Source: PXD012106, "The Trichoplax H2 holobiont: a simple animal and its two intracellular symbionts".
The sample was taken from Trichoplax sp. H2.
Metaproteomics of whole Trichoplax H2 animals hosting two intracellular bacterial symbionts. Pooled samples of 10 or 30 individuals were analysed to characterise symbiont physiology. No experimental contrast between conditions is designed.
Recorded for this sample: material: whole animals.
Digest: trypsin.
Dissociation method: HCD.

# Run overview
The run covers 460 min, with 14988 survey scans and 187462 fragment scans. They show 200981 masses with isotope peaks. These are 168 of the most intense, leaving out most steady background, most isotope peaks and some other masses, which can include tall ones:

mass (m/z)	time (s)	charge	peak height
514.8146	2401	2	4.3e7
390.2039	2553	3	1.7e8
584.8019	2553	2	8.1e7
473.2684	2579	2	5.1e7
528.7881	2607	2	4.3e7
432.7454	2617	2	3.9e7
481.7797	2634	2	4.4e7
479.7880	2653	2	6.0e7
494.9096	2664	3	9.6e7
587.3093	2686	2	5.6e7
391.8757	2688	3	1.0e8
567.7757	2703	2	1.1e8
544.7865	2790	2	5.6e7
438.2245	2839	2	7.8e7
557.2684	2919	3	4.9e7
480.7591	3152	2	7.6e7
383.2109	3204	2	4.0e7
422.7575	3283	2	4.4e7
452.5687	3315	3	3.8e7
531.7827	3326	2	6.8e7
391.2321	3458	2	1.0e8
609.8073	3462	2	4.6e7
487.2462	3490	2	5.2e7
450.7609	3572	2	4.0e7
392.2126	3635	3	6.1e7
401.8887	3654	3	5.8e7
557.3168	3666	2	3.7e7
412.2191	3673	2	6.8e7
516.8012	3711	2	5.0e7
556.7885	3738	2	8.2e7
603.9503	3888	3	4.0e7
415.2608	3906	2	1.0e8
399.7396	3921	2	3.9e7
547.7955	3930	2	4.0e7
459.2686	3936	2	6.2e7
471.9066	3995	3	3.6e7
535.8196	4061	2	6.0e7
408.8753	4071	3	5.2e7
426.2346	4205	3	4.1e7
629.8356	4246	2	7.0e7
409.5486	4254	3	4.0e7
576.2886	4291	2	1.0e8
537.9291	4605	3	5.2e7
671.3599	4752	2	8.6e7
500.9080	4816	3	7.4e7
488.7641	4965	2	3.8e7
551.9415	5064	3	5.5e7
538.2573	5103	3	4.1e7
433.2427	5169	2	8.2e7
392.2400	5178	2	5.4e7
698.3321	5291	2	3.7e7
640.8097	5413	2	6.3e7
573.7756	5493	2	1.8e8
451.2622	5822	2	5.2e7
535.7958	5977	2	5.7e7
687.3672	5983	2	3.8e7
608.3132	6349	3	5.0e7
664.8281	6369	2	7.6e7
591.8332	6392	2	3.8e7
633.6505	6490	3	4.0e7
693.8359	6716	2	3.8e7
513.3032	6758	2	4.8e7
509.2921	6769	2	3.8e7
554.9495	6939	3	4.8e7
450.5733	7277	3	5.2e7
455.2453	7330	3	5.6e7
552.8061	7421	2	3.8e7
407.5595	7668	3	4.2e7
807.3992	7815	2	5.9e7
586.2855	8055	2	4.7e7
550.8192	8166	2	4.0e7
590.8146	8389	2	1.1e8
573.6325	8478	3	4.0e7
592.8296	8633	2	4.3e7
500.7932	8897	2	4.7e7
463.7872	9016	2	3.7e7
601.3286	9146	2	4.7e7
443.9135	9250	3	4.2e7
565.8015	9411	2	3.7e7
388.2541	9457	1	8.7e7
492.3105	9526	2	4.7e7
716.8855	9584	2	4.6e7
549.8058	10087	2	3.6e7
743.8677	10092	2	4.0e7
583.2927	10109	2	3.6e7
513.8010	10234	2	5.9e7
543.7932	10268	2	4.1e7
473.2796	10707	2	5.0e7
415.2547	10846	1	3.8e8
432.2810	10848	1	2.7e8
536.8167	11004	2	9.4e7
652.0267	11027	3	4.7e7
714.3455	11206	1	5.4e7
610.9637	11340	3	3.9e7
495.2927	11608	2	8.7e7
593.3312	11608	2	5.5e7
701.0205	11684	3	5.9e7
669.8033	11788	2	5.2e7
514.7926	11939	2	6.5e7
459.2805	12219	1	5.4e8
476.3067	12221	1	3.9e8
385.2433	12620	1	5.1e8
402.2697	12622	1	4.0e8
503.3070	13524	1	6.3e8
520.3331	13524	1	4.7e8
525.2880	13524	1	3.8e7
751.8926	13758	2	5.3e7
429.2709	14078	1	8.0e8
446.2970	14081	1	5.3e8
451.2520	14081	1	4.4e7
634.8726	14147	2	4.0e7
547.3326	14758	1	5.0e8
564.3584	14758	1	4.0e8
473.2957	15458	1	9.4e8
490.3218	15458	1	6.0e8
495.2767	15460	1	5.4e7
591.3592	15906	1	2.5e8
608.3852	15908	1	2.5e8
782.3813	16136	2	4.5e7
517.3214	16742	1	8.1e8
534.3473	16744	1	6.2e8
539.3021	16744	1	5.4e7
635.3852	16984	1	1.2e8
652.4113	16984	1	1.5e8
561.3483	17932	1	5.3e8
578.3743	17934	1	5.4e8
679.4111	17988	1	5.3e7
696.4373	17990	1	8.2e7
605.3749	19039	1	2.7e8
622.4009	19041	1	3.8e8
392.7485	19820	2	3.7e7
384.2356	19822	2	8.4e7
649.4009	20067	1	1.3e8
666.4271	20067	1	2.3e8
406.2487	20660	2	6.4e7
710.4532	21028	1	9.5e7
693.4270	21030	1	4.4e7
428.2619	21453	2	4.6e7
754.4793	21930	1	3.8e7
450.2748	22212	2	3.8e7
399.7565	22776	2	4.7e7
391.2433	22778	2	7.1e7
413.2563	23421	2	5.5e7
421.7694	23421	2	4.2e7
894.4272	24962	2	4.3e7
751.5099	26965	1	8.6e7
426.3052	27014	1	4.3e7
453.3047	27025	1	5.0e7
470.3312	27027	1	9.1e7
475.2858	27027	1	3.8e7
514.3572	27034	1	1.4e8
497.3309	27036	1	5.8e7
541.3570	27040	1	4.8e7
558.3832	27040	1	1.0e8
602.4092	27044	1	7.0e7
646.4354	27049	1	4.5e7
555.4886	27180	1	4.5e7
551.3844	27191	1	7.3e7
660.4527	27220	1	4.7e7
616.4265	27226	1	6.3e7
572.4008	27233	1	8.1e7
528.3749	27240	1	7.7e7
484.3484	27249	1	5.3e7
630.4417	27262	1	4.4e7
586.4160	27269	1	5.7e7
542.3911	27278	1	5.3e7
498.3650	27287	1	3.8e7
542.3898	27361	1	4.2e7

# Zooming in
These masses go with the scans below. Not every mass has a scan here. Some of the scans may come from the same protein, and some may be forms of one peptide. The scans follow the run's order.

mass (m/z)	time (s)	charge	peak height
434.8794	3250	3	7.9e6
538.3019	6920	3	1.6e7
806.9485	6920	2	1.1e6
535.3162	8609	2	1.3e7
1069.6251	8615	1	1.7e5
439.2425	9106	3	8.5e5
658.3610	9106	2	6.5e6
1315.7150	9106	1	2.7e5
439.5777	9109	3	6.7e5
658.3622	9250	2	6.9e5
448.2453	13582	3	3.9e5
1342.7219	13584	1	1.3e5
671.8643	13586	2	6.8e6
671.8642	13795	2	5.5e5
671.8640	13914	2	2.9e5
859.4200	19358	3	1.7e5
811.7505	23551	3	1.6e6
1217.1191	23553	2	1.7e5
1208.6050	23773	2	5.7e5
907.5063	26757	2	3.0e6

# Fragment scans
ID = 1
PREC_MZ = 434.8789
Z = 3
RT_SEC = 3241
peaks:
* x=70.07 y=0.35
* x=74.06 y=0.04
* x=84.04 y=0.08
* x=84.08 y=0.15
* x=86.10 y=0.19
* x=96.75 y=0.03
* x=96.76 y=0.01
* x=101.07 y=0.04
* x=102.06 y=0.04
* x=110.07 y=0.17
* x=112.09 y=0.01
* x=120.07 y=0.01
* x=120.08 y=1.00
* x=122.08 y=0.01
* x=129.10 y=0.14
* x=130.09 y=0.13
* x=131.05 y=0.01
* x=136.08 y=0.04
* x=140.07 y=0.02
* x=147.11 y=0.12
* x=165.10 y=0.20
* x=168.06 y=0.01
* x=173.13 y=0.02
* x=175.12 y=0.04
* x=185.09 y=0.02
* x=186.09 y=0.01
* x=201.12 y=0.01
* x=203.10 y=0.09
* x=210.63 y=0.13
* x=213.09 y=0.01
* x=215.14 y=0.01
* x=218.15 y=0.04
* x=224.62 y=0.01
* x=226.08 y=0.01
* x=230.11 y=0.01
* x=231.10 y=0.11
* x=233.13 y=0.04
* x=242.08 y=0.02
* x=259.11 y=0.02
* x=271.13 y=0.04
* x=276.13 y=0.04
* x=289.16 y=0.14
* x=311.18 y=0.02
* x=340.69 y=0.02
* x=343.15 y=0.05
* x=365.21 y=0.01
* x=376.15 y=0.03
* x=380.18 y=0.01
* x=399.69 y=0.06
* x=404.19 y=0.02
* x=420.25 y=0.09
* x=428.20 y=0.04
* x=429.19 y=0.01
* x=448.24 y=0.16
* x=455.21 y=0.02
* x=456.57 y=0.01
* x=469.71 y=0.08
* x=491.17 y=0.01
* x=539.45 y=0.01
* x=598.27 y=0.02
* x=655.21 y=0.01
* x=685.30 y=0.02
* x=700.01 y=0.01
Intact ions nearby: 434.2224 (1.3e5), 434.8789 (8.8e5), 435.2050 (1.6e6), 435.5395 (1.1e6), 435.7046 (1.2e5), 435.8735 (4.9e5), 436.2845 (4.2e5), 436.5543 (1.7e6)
Peaks accounted for:
y1 +K	147.11
y1²⁺	74.06
y2 +A	218.15
y3 +F	365.21
y7²⁺	428.20
b3 +RGP	311.18
b4 +H	448.24
b4²⁺	224.62
b8²⁺	469.71
y1-H2O	129.10
y1-NH3	130.09
y2-NH3	201.12
a4	420.25
int(PYD)	376.15
int(PYDD)	491.17
P immonium	70.07
K-NH3 immonium	84.08
H immonium	110.07
R-NH3 immonium	112.09
F immonium	120.08
Y immonium	136.08
Putative IDs:
  RGPHPYDDFAK | very strong
From: 3-hydroxyacyl-CoA dehydrogenase type-2 (TRIADDRAFT_22420, B3RSU4, Trichoplax adhaerens)

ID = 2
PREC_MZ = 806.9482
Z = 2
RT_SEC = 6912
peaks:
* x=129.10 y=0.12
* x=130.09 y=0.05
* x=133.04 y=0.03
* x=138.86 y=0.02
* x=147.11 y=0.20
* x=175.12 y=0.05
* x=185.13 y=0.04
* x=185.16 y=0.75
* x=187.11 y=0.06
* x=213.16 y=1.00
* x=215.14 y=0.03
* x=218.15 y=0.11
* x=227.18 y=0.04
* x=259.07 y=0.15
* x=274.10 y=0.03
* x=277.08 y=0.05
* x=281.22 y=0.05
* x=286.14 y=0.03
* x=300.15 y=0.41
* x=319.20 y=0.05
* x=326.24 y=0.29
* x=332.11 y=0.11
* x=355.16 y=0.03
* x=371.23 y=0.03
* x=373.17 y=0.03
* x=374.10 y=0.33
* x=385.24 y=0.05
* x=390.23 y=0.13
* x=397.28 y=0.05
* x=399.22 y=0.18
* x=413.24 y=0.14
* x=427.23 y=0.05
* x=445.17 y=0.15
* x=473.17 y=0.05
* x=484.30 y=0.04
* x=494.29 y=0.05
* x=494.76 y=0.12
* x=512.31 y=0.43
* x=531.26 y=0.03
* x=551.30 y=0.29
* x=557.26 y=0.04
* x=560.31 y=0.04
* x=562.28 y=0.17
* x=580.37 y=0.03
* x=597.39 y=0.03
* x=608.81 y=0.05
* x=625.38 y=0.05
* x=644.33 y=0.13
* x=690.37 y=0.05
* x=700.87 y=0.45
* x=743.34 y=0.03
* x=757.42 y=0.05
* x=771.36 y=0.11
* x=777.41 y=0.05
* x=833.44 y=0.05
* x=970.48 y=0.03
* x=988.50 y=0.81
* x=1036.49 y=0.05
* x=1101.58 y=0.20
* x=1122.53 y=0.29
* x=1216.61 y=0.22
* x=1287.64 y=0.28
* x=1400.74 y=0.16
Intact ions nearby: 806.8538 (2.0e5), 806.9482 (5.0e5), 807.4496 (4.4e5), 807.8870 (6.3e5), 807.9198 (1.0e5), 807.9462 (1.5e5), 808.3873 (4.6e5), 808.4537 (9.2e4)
Peaks accounted for:
y1 +K	147.11
y2 +A	218.15
y3 +T	319.20
y4 +A	390.23
y6 +GD	562.28
y7 +K	690.37
y8 +S	777.41
y10 +PN	988.50
y10²⁺	494.76
y11 +L	1101.58
y11²⁺	551.30
y12 +D	1216.61
y12²⁺	608.81
y13 +A	1287.64
y13²⁺	644.33
y14 +I	1400.74
y14²⁺	700.87
y15²⁺ +I	757.42
b2 +VI	213.16
b3 +I	326.24
b4 +A	397.28
b5 +D	512.31
b6 +L	625.38
y1-H2O	129.10
y1-NH3	130.09
b5-H2O	494.29
a2	185.16
int(IA)	185.13
int(II)	227.18
int(IAD)	300.15
int(IIAD)	413.24
int(PNSK)	427.23
Putative IDs:
  VIIADLPNSKGDATAK | very strong
From: 3-hydroxyacyl-CoA dehydrogenase type-2 (TRIADDRAFT_22420, B3RSU4, Trichoplax adhaerens)

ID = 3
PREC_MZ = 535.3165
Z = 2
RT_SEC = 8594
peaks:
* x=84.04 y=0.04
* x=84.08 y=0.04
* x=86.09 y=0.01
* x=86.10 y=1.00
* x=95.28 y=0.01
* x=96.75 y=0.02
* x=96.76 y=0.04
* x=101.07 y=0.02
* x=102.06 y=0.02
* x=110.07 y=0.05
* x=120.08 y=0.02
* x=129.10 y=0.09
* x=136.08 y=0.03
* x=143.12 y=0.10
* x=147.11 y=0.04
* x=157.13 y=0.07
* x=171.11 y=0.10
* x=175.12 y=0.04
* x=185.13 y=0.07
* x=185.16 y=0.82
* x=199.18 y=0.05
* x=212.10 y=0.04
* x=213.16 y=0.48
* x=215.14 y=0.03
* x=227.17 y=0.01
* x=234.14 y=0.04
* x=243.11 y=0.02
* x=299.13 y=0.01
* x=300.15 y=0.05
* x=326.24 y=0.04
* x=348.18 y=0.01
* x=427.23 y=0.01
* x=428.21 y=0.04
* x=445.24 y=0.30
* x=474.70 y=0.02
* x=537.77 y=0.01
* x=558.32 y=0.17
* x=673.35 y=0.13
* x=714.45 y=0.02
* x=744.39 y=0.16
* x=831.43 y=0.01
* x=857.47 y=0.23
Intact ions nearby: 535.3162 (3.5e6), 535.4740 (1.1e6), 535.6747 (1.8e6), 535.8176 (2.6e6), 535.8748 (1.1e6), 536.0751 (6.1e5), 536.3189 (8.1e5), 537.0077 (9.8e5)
Relative to scan 2, this peptide measures about 543.26 Da lighter. Recurring here: scan 2's b2, b3 and y1. Shifted by that mass: that scan's y8 to 234.14 (y2 here), y10 to 445.24 (y4 here), y11 to 558.32 (y5 here), y12 to 673.35 (y6 here), y13 to 744.39 (y7 here).
Peaks accounted for:
y1 +K	147.11
y2 +S	234.14
y3 +N	348.18
y4 +P	445.24
y5 +L	558.32
y6 +D	673.35
y7 +A	744.39
y8 +I	857.47
b2 +VI	213.16
b3 +I	326.24
y1-H2O	129.10
y4-H2O	427.23
y4-NH3	428.21
a2	185.16
int(IA-CO)	157.13
int(IA)	185.13
int(II-CO)	199.18
int(PN)	212.10
int(II)	227.17
int(PNS)	299.13
int(IAD)	300.15
K-NH3 immonium	84.08
L/I immonium	86.10
Putative IDs:
  VIIADLPNSK | very strong
From: 3-hydroxyacyl-CoA dehydrogenase type-2 (TRIADDRAFT_22420, B3RSU4, Trichoplax adhaerens)

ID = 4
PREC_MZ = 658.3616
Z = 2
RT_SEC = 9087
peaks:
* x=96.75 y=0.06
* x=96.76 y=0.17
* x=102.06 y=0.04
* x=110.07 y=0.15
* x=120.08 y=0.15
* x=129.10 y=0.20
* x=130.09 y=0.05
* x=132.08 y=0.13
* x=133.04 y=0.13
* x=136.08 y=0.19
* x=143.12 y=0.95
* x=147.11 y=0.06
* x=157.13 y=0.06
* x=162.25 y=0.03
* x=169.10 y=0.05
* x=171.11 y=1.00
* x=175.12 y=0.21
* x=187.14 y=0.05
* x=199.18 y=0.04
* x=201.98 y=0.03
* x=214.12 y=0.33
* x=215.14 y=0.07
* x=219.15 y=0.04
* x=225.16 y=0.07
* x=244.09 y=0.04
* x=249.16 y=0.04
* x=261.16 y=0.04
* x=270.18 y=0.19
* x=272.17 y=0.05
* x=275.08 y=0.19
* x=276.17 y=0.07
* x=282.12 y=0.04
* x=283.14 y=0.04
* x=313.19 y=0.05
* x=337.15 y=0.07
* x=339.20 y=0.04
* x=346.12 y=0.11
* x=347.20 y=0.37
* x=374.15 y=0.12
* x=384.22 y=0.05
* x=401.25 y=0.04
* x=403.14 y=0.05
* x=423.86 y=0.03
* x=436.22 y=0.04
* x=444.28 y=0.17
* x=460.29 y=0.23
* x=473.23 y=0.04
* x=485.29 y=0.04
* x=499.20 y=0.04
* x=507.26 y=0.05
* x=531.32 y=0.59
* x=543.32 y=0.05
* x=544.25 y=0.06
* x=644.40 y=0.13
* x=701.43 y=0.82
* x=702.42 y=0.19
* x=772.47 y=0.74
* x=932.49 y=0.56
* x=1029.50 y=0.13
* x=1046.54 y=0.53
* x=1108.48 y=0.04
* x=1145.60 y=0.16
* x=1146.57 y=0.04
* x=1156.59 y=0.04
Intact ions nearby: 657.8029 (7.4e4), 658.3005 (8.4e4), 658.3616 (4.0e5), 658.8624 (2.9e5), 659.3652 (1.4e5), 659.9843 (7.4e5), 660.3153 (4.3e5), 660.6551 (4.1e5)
Peaks accounted for:
y1 +R	175.12
y2 +T	276.17
y3 +A	347.20
y4 +I	460.29
y5 +A	531.32
y6 +I	644.40
y7 +G	701.43
y8 +A	772.47
y9 +C(+57.02)	932.49
y10 +N	1046.54
y11 +V	1145.60
b2 +AV	171.11
b3 +V	270.18
b4 +N	384.22
b5 +C(+57.02)	544.25
y10-NH3	1029.50
a2	143.12
int(VN)	214.12
int(NC(+57.02))	275.08
int(VVN)	313.19
int(NC(+57.02)A)	346.12
int(VNC(+57.02))	374.15
int(NC(+57.02)AG)	403.14
C(cam) immonium	133.04
Putative IDs:
  AVVNC(+57.02)AGIAIATR | very strong
From: 3-hydroxyacyl-CoA dehydrogenase type-2 (TRIADDRAFT_22420, B3RSU4, Trichoplax adhaerens)

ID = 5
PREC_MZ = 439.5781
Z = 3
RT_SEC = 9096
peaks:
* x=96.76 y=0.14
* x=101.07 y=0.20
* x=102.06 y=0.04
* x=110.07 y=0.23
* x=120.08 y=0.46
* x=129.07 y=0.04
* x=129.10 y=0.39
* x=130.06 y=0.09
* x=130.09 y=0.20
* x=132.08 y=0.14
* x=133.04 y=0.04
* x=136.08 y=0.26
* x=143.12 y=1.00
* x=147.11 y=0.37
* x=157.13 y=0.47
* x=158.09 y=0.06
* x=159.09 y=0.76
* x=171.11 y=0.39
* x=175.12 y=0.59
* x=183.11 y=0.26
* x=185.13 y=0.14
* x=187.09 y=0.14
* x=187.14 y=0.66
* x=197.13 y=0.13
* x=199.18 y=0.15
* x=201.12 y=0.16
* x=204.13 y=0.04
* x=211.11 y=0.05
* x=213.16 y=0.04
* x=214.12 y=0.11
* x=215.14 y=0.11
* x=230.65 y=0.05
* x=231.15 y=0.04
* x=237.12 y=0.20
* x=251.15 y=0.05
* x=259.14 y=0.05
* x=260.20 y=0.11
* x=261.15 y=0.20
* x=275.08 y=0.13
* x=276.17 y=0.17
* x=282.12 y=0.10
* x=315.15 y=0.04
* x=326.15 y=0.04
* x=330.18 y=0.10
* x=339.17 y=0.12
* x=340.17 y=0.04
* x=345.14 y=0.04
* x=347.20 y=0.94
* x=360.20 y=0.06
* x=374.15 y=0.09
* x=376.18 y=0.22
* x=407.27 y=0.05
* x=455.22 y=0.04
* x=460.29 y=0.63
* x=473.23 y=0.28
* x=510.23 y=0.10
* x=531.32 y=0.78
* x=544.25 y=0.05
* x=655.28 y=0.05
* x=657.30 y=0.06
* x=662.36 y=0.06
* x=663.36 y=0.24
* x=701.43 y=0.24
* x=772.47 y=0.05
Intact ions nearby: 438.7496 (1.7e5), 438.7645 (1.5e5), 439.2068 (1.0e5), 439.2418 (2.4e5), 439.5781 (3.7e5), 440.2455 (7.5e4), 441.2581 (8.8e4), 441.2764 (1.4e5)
Peaks accounted for:
y1 +R	175.12
y2 +T	276.17
y3 +A	347.20
y4 +I	460.29
y4²⁺	230.65
y5 +A	531.32
y7 +GI	701.43
y8 +A	772.47
b2 +AV	171.11
b5 +VNC(+57.02)	544.25
y1-NH3	158.09
y2-NH3	259.14
y3-NH3	330.18
b7-NH3	655.28
a2	143.12
int(VNC(+57.02))	374.15
C(cam) immonium	133.04
Putative IDs:
  AVVNC(+57.02)AGIAIATR with an M+1 precursor | very strong
From: 3-hydroxyacyl-CoA dehydrogenase type-2 (TRIADDRAFT_22420, B3RSU4, Trichoplax adhaerens)

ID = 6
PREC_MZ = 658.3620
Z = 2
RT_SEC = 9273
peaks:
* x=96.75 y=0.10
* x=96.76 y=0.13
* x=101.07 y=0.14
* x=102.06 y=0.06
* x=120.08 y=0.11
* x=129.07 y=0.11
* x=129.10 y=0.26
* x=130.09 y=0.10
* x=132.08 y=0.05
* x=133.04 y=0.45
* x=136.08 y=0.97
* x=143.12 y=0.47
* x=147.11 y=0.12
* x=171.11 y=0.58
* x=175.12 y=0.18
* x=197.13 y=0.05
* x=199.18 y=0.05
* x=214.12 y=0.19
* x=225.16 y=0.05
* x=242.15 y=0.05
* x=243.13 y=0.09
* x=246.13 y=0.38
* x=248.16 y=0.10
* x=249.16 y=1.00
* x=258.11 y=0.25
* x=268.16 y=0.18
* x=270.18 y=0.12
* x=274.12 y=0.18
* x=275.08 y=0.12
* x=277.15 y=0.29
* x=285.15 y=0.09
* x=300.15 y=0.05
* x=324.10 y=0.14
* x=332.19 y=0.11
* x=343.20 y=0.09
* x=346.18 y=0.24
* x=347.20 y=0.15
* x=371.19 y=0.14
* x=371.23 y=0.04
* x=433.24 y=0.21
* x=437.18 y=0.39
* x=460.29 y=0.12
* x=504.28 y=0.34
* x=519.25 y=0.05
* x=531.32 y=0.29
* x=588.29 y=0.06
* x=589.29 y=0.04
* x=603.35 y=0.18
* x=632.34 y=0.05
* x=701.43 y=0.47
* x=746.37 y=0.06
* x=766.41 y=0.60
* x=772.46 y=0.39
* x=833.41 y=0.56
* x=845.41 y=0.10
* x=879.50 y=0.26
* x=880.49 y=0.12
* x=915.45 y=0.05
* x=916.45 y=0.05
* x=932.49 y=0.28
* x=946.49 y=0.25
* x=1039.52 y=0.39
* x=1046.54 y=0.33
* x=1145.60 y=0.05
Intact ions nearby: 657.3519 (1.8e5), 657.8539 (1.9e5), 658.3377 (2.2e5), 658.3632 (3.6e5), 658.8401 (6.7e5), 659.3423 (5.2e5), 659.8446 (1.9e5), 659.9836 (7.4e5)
The same precursor as scan 4, but 3 min later. The peaks in common include that scan's y3, y4, y5, y7, y8, y9, y10 and y11.
Peaks accounted for:
y1 +R	175.12
y3 +AT	347.20
y4 +I	460.29
y5 +A	531.32
y7 +GI	701.43
y8 +A	772.46
y9 +C(+57.02)	932.49
y10 +N	1046.54
y11 +V	1145.60
b2 +AV	171.11
b3 +V	270.18
a2	143.12
int(AGI)	242.15
C(cam) immonium	133.04
Putative IDs:
  AVVNC(+57.02)AGIAIATR | very strong
From: 3-hydroxyacyl-CoA dehydrogenase type-2 (TRIADDRAFT_22420, B3RSU4, Trichoplax adhaerens)

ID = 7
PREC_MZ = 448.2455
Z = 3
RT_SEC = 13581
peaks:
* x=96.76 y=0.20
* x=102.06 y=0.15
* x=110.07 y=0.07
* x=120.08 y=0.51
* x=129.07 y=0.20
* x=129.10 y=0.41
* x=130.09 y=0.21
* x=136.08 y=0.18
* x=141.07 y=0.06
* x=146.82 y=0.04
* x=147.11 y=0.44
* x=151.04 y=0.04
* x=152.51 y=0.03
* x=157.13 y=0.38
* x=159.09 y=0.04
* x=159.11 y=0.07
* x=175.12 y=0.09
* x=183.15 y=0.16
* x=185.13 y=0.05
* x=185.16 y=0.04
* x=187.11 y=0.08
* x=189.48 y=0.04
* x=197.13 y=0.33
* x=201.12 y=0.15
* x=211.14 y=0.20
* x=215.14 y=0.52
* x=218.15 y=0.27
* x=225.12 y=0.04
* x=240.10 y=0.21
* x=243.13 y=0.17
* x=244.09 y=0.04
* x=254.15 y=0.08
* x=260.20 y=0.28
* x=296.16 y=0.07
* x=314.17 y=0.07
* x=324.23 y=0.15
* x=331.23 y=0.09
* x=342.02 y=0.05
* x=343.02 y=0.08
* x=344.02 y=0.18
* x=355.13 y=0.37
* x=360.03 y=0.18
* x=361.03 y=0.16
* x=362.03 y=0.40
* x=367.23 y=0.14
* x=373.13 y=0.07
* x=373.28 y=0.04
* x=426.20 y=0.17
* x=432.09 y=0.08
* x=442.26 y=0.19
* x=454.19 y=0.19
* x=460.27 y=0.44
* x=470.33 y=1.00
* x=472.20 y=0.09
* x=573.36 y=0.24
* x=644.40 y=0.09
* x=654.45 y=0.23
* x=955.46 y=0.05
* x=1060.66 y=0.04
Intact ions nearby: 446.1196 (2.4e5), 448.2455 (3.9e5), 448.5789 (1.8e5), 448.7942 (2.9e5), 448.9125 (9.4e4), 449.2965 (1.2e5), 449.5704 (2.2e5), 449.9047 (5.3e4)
Peaks accounted for:
y1 +K	147.11
y2 +A	218.15
y3 +L	331.23
y4 +E	460.27
y5 +I	573.36
y6 +A	644.40
b3 +EQD	373.13
b4 +V	472.20
y1-H2O	129.10
y1-NH3	130.09
y2-NH3	201.12
y4-H2O	442.26
b2-H2O	240.10
b3-H2O	355.13
b4-H2O	454.19
a1	102.06
Putative IDs:
  EQDVLNAIELAK | very strong
From: 3-hydroxyacyl-CoA dehydrogenase type-2 (TRIADDRAFT_22420, B3RSU4, Trichoplax adhaerens)
Probably mixed in: EIAIPILK (2+), giving b2 243.13, y2 260.20, b3 314.17, y3 373.28, y4 470.33, y6 654.45

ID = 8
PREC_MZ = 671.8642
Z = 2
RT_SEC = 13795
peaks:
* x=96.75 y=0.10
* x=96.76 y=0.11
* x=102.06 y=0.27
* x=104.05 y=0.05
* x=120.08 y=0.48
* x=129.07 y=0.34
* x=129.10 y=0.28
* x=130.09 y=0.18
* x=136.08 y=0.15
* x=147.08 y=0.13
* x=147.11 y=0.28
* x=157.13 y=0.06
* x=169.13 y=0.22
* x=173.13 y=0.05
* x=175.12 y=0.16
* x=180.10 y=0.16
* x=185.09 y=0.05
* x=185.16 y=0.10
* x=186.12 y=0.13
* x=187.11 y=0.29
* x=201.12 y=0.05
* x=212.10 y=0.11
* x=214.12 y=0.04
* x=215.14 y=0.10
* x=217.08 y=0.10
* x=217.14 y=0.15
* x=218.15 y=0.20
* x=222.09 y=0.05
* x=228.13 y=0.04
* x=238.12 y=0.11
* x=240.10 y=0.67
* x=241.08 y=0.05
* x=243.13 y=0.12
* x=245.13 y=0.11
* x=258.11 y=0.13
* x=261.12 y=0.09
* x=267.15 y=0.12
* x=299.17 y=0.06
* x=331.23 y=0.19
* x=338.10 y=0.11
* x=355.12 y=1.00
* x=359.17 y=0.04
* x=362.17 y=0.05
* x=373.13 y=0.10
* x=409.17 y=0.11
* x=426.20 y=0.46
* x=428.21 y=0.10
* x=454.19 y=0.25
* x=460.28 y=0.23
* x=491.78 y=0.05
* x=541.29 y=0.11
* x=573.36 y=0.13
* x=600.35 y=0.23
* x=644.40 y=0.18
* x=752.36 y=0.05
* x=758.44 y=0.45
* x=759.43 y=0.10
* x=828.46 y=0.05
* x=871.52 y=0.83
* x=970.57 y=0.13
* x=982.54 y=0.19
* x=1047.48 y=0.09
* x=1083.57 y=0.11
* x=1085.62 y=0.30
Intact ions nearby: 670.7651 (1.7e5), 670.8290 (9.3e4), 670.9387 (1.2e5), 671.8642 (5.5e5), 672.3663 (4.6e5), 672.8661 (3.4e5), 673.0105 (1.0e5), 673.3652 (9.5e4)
Same neutral mass as scan 7, in a different charge state, but 4 min later. Recurring here: that scan's b3, y1, y2, y3, y4, y5 and y6.
Peaks accounted for:
y1 +K	147.11
y2 +A	218.15
y3 +L	331.23
y4 +E	460.28
y5 +I	573.36
y6 +A	644.40
y7 +N	758.44
y8 +L	871.52
y10 +DV	1085.62
b2 +EQ	258.11
b3 +D	373.13
y1-H2O	129.10
y1-NH3	130.09
y2-NH3	201.12
b2-H2O	240.10
b2-NH3	241.08
b3-H2O	355.12
b4-H2O	454.19
b7-H2O	752.36
a1	102.06
int(IE-CO)	215.14
int(LN)	228.13
int(IE)	243.13
int(LNA)	299.17
int(NAIE)	428.21
Putative IDs:
  EQDVLNAIELAK | very strong
From: 3-hydroxyacyl-CoA dehydrogenase type-2 (TRIADDRAFT_22420, B3RSU4, Trichoplax adhaerens)

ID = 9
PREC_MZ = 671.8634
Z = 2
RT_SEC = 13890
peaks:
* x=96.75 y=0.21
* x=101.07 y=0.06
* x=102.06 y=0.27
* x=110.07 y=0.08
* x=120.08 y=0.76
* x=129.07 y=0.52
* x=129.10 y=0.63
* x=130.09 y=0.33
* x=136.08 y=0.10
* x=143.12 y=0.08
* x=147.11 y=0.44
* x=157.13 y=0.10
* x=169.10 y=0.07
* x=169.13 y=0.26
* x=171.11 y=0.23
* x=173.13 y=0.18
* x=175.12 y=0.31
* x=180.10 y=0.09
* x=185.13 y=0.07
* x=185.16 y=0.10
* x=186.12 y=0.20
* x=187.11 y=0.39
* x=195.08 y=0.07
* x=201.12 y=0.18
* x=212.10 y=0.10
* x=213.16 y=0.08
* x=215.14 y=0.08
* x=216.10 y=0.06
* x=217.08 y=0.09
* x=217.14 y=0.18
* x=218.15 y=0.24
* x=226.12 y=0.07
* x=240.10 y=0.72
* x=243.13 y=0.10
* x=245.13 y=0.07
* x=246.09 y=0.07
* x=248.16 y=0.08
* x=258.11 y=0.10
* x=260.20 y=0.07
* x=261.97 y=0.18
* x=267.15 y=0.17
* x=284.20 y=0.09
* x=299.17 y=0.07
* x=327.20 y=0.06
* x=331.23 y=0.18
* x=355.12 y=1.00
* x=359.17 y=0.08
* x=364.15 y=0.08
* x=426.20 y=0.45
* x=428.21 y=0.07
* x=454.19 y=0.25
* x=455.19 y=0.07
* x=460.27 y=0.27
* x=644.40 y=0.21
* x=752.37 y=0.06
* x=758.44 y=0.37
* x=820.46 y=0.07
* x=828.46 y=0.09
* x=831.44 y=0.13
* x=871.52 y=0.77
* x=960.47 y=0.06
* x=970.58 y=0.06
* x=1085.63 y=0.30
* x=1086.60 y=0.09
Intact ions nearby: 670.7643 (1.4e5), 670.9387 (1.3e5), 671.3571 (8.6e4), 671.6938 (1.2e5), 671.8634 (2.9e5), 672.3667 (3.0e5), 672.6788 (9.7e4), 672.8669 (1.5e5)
Same precursor as scan 8, but 2 min later. Shared peaks include that scan's y1, y2, y3, y4, y6, y7, y8 and y10.
Peaks accounted for:
y1 +K	147.11
y2 +A	218.15
y3 +L	331.23
y4 +E	460.27
y6 +AI	644.40
y7 +N	758.44
y8 +L	871.52
y9 +V	970.58
y10 +D	1085.63
b2 +EQ	258.11
y1-H2O	129.10
y1-NH3	130.09
y2-NH3	201.12
b2-H2O	240.10
b3-H2O	355.12
b4-H2O	454.19
b4-NH3	455.19
b7-H2O	752.37
a1	102.06
int(AI-CO)	157.13
int(AI)	185.13
int(VL-CO)	185.16
int(VL)	213.16
int(IE-CO)	215.14
int(IE)	243.13
int(LNA)	299.17
int(VLN)	327.20
int(NAIE)	428.21
Q immonium	101.07
Putative IDs:
  EQDVLNAIELAK | very strong
From: 3-hydroxyacyl-CoA dehydrogenase type-2 (TRIADDRAFT_22420, B3RSU4, Trichoplax adhaerens)

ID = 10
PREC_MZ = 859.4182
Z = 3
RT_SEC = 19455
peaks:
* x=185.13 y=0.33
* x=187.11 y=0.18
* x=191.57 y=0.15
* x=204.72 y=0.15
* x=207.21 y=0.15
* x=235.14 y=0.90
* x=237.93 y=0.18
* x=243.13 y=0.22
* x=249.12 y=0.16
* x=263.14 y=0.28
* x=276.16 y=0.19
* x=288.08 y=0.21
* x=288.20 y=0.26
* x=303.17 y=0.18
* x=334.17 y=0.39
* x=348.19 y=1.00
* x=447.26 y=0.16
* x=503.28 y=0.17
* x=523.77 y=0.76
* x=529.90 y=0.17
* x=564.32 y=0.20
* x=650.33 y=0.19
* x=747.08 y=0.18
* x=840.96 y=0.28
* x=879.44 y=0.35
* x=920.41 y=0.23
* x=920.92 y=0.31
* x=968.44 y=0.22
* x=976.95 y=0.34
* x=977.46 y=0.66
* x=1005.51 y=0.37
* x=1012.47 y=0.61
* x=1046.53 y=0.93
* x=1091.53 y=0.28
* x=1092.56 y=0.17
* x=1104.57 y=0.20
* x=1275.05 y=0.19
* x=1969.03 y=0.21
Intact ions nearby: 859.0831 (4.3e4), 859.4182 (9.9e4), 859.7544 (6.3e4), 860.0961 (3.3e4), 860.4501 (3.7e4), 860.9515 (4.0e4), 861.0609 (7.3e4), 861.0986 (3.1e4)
Peaks accounted for: none
Putative IDs: unassigned

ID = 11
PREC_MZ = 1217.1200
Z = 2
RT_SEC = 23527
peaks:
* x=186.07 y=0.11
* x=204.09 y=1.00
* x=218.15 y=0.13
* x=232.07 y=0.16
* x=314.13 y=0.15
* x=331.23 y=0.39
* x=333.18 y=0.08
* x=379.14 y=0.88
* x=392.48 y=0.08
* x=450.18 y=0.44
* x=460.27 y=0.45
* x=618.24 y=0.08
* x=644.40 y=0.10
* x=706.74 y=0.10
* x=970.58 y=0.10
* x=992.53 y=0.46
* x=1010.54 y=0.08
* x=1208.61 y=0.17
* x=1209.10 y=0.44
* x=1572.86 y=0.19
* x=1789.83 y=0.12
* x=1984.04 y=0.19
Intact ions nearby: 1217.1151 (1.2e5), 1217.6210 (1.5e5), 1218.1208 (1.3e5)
Compared with scan 7, the neutral mass is about 1090.51 Da heavier. The peaks in common include scan 7's y2, y3, y4 and y6.
Peaks accounted for:
y2 +AK	218.15
y3 +L	331.23
y4 +E	460.27
y6 +AI	644.40
y9 +VLN	970.58
y18	1984.04
y18²⁺	992.53
b2 +C(+57.02)A	232.07
b3 +F	379.14
b4 +A	450.18
b16	1789.83
precursor-NH3²⁺	1208.61
int(PTD)	314.13
Putative IDs:
  C(+57.02)AFAPTDVTKEQDVLNAIELAK | strong
From: 3-hydroxyacyl-CoA dehydrogenase type-2 (TRIADDRAFT_22420, B3RSU4, Trichoplax adhaerens)

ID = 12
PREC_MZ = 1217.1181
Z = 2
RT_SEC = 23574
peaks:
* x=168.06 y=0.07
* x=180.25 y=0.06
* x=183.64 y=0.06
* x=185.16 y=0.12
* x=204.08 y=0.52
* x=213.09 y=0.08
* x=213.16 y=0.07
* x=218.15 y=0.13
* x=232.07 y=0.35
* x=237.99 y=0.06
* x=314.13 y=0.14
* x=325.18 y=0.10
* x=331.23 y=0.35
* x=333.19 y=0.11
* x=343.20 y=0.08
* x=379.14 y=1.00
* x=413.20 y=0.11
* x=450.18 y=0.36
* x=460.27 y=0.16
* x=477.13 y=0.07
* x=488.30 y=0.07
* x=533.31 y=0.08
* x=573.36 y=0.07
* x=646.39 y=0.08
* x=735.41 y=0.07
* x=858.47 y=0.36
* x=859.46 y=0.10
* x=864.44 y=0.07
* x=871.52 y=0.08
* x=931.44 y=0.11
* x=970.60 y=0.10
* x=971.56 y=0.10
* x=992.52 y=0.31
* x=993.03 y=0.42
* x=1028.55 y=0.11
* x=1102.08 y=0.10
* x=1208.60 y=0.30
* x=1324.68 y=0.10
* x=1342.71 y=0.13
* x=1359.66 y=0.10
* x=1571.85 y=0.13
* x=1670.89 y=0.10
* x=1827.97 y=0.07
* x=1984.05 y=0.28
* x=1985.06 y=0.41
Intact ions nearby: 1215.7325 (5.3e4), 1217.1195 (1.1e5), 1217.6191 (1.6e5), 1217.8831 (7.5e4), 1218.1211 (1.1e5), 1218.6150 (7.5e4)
The same precursor as scan 11. Recurring here: scan 11's b3, b4, y2, y3, y4, y9, y18 and y18²⁺.
Peaks accounted for:
y2 +AK	218.15
y3 +L	331.23
y4 +E	460.27
y5 +I	573.36
y8 +LNA	871.52
y9 +V	970.60
y12 +EQD	1342.71
y14 +TK	1571.85
y18	1984.05
y18²⁺	992.52
b2 +C(+57.02)A	232.07
b3 +F	379.14
b4 +A	450.18
precursor-NH3²⁺	1208.60
int(VL-CO)	185.16
int(VL)	213.16
int(PTD)	314.13
int(PTDV)	413.20
y18²⁺ iso1	993.03
y18 iso1	1985.06
Putative IDs:
  C(+57.02)AFAPTDVTKEQDVLNAIELAK | very strong
From: 3-hydroxyacyl-CoA dehydrogenase type-2 (TRIADDRAFT_22420, B3RSU4, Trichoplax adhaerens)

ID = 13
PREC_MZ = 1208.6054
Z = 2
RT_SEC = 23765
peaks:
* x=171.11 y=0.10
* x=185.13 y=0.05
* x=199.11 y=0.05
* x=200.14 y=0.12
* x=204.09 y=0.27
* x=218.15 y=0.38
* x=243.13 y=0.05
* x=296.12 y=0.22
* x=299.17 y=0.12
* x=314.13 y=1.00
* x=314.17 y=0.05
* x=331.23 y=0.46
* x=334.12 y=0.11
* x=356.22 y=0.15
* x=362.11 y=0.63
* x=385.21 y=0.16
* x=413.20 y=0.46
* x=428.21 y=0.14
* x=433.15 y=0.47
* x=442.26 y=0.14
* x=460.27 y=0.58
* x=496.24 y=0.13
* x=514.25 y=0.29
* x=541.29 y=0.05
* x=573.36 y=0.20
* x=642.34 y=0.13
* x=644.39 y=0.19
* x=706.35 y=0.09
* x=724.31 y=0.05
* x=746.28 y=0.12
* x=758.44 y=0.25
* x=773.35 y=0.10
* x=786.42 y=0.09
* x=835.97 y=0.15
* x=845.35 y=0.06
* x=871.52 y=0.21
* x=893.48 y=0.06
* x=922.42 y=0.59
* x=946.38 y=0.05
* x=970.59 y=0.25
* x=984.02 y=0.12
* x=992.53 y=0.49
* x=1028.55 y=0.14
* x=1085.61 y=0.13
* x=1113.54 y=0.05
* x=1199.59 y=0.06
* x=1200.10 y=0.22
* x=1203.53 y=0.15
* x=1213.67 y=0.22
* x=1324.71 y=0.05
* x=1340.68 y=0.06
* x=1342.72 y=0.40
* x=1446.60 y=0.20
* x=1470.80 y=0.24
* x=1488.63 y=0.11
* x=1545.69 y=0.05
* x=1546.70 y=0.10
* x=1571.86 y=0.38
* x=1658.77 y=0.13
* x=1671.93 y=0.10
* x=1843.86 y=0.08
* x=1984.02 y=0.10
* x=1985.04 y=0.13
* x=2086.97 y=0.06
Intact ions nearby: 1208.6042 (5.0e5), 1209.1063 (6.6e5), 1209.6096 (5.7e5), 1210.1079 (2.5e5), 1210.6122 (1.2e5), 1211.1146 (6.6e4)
Relative to scan 12, the neutral mass is about 17.03 Da lighter. Recurring here: scan 12's y3, y4, y5, y8, y9, y12, y14 and y18²⁺. Moved by the same mass: that scan's b3 to 362.11, b4 to 433.15.
Peaks accounted for:
y2 +AK	218.15
y3 +L	331.23
y4 +E	460.27
y5 +I	573.36
y6 +A	644.39
y7 +N	758.44
y8 +L	871.52
y9 +V	970.59
y10 +D	1085.61
y11 +Q	1213.67
y12 +E	1342.72
y13 +K	1470.80
y14 +T	1571.86
y14²⁺	786.42
y15²⁺ +V	835.97
y16²⁺ +D	893.48
y18²⁺ +PT	992.53
b3 +C(+39.99)AF	362.11
b4 +A	433.15
b7 +PTD	746.28
b8 +V	845.35
b9 +T	946.38
b11 +KE	1203.53
b13 +QD	1446.60
b14 +V	1545.69
b14²⁺	773.35
b15 +L	1658.77
b17 +NA	1843.86
b17²⁺	922.42
y2-H2O	200.14
y4-H2O	442.26
y12-H2O	1324.71
y18-NH3²⁺	984.02
a3	334.12
precursor-H2O²⁺	1199.59
precursor-NH3²⁺	1200.10
int(PT-CO)	171.11
int(AI)	185.13
int(PT)	199.11
int(IE)	243.13
int(PTD-H2O)	296.12
int(LNA)	299.17
int(PTD)	314.13
int(AIE)	314.17
int(PTDV)	413.20
int(NAIE)	428.21
int(PTDVT)	514.25
int(PTDVTK)	642.34
b14 iso1	1546.70
Putative IDs:
  C(+39.99)AFAPTDVTKEQDVLNAIELAK | moderate
From: 3-hydroxyacyl-CoA dehydrogenase type-2 (TRIADDRAFT_22420, B3RSU4, Trichoplax adhaerens), if the peptide is right

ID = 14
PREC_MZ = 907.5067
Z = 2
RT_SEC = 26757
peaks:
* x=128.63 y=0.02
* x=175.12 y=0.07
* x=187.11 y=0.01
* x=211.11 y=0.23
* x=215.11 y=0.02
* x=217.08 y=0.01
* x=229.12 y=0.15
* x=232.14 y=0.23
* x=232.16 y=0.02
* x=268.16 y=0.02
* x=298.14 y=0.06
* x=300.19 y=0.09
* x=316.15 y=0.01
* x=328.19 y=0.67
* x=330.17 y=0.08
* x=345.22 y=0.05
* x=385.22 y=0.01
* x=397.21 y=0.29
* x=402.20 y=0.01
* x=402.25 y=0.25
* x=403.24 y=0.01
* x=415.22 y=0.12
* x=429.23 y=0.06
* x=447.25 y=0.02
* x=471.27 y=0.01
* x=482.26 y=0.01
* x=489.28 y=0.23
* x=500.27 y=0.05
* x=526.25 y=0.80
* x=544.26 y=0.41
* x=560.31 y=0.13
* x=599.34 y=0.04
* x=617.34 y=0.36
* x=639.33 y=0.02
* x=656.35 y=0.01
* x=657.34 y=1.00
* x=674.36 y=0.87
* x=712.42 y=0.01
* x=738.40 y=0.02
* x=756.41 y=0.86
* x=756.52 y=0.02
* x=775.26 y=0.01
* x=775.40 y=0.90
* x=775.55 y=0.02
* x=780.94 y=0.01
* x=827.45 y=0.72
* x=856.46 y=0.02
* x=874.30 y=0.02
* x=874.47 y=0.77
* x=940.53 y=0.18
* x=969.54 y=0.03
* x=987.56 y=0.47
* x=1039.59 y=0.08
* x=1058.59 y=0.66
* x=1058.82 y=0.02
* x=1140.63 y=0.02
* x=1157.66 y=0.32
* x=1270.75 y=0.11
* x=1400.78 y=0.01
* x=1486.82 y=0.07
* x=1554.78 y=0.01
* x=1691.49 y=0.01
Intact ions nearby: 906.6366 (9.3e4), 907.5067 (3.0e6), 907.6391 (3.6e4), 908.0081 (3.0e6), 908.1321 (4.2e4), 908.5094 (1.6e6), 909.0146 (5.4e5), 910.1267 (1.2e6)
Peaks accounted for:
y1 +R	175.12
y2 +G	232.14
y3 +L	345.22
y4 +G	402.25
y5 +S	489.28
y6 +A	560.31
y7 +G	617.34
y8 +G	674.36
y9 +T	775.40
y10 +V	874.47
y11 +L	987.56
y12 +A	1058.59
y13 +V	1157.66
y14 +L	1270.75
y16 +SE	1486.82
b2 +(+42.01)-SV	229.12
b3 +V	328.19
b4 +S	415.22
b5 +E	544.26
b6 +L	657.34
b7 +V	756.41
b8 +A	827.45
b9 +L	940.53
b10 +V	1039.59
y2-NH3	215.11
y4-NH3	385.22
y5-H2O	471.27
y8-H2O	656.35
y10-H2O	856.46
y11-H2O	969.54
b2-H2O	211.11
b4-H2O	397.21
b5-H2O	526.25
b6-H2O	639.33
b7-H2O	738.40
a3	300.19
int(VS)	187.11
int(SE)	217.08
int(VSE-H2O)	298.14
int(VSE)	316.15
int(SEL)	330.17
int(VSEL)	429.23
Putative IDs:
  (+42.01)-SVVSELVALVTGGASGLGR | very strong
From: 3-hydroxyacyl-CoA dehydrogenase type-2 (TRIADDRAFT_22420, B3RSU4, Trichoplax adhaerens)

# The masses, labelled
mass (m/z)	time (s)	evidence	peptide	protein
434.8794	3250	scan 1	RGPHPYDDFAK	3-hydroxyacyl-CoA dehydrogenase type-2 (B3RSU4)
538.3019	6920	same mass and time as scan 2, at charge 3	VIIADLPNSKGDATAK	3-hydroxyacyl-CoA dehydrogenase type-2 (B3RSU4)
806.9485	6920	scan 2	VIIADLPNSKGDATAK	3-hydroxyacyl-CoA dehydrogenase type-2 (B3RSU4)
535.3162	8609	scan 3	VIIADLPNSK	3-hydroxyacyl-CoA dehydrogenase type-2 (B3RSU4)
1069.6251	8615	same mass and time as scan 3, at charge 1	VIIADLPNSK	3-hydroxyacyl-CoA dehydrogenase type-2 (B3RSU4)
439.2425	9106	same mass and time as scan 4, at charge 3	AVVNC(+57.02)AGIAIATR	3-hydroxyacyl-CoA dehydrogenase type-2 (B3RSU4)
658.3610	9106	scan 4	AVVNC(+57.02)AGIAIATR	3-hydroxyacyl-CoA dehydrogenase type-2 (B3RSU4)
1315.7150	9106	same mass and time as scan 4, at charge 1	AVVNC(+57.02)AGIAIATR	3-hydroxyacyl-CoA dehydrogenase type-2 (B3RSU4)
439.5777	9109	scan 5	AVVNC(+57.02)AGIAIATR with an M+1 precursor	3-hydroxyacyl-CoA dehydrogenase type-2 (B3RSU4)
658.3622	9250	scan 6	AVVNC(+57.02)AGIAIATR	3-hydroxyacyl-CoA dehydrogenase type-2 (B3RSU4)
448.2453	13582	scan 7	EQDVLNAIELAK	3-hydroxyacyl-CoA dehydrogenase type-2 (B3RSU4)
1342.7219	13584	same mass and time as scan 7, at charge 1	EQDVLNAIELAK	3-hydroxyacyl-CoA dehydrogenase type-2 (B3RSU4)
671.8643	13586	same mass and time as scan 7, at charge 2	EQDVLNAIELAK	3-hydroxyacyl-CoA dehydrogenase type-2 (B3RSU4)
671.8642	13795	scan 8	EQDVLNAIELAK	3-hydroxyacyl-CoA dehydrogenase type-2 (B3RSU4)
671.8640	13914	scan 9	EQDVLNAIELAK	3-hydroxyacyl-CoA dehydrogenase type-2 (B3RSU4)
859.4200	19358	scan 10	unassigned	-
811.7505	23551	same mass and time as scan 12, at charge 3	C(+57.02)AFAPTDVTKEQDVLNAIELAK	3-hydroxyacyl-CoA dehydrogenase type-2 (B3RSU4)
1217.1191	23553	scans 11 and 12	C(+57.02)AFAPTDVTKEQDVLNAIELAK	3-hydroxyacyl-CoA dehydrogenase type-2 (B3RSU4)
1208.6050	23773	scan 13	C(+39.99)AFAPTDVTKEQDVLNAIELAK (uncertain)	3-hydroxyacyl-CoA dehydrogenase type-2 (B3RSU4), if the peptide is right
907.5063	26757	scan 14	(+42.01)-SVVSELVALVTGGASGLGR	3-hydroxyacyl-CoA dehydrogenase type-2 (B3RSU4)

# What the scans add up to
- Scans 1, 2, 3, 4, 5, 6, 7, 8, 9, 11, 12 and 14: 7 peptides of 3-hydroxyacyl-CoA dehydrogenase type-2 (TRIADDRAFT_22420, B3RSU4, Trichoplax adhaerens). These scans cover residues 2-20, 33-48, 54-75, 83-95 and 100-110 of its 261 residues. Scan 13 may belong here too.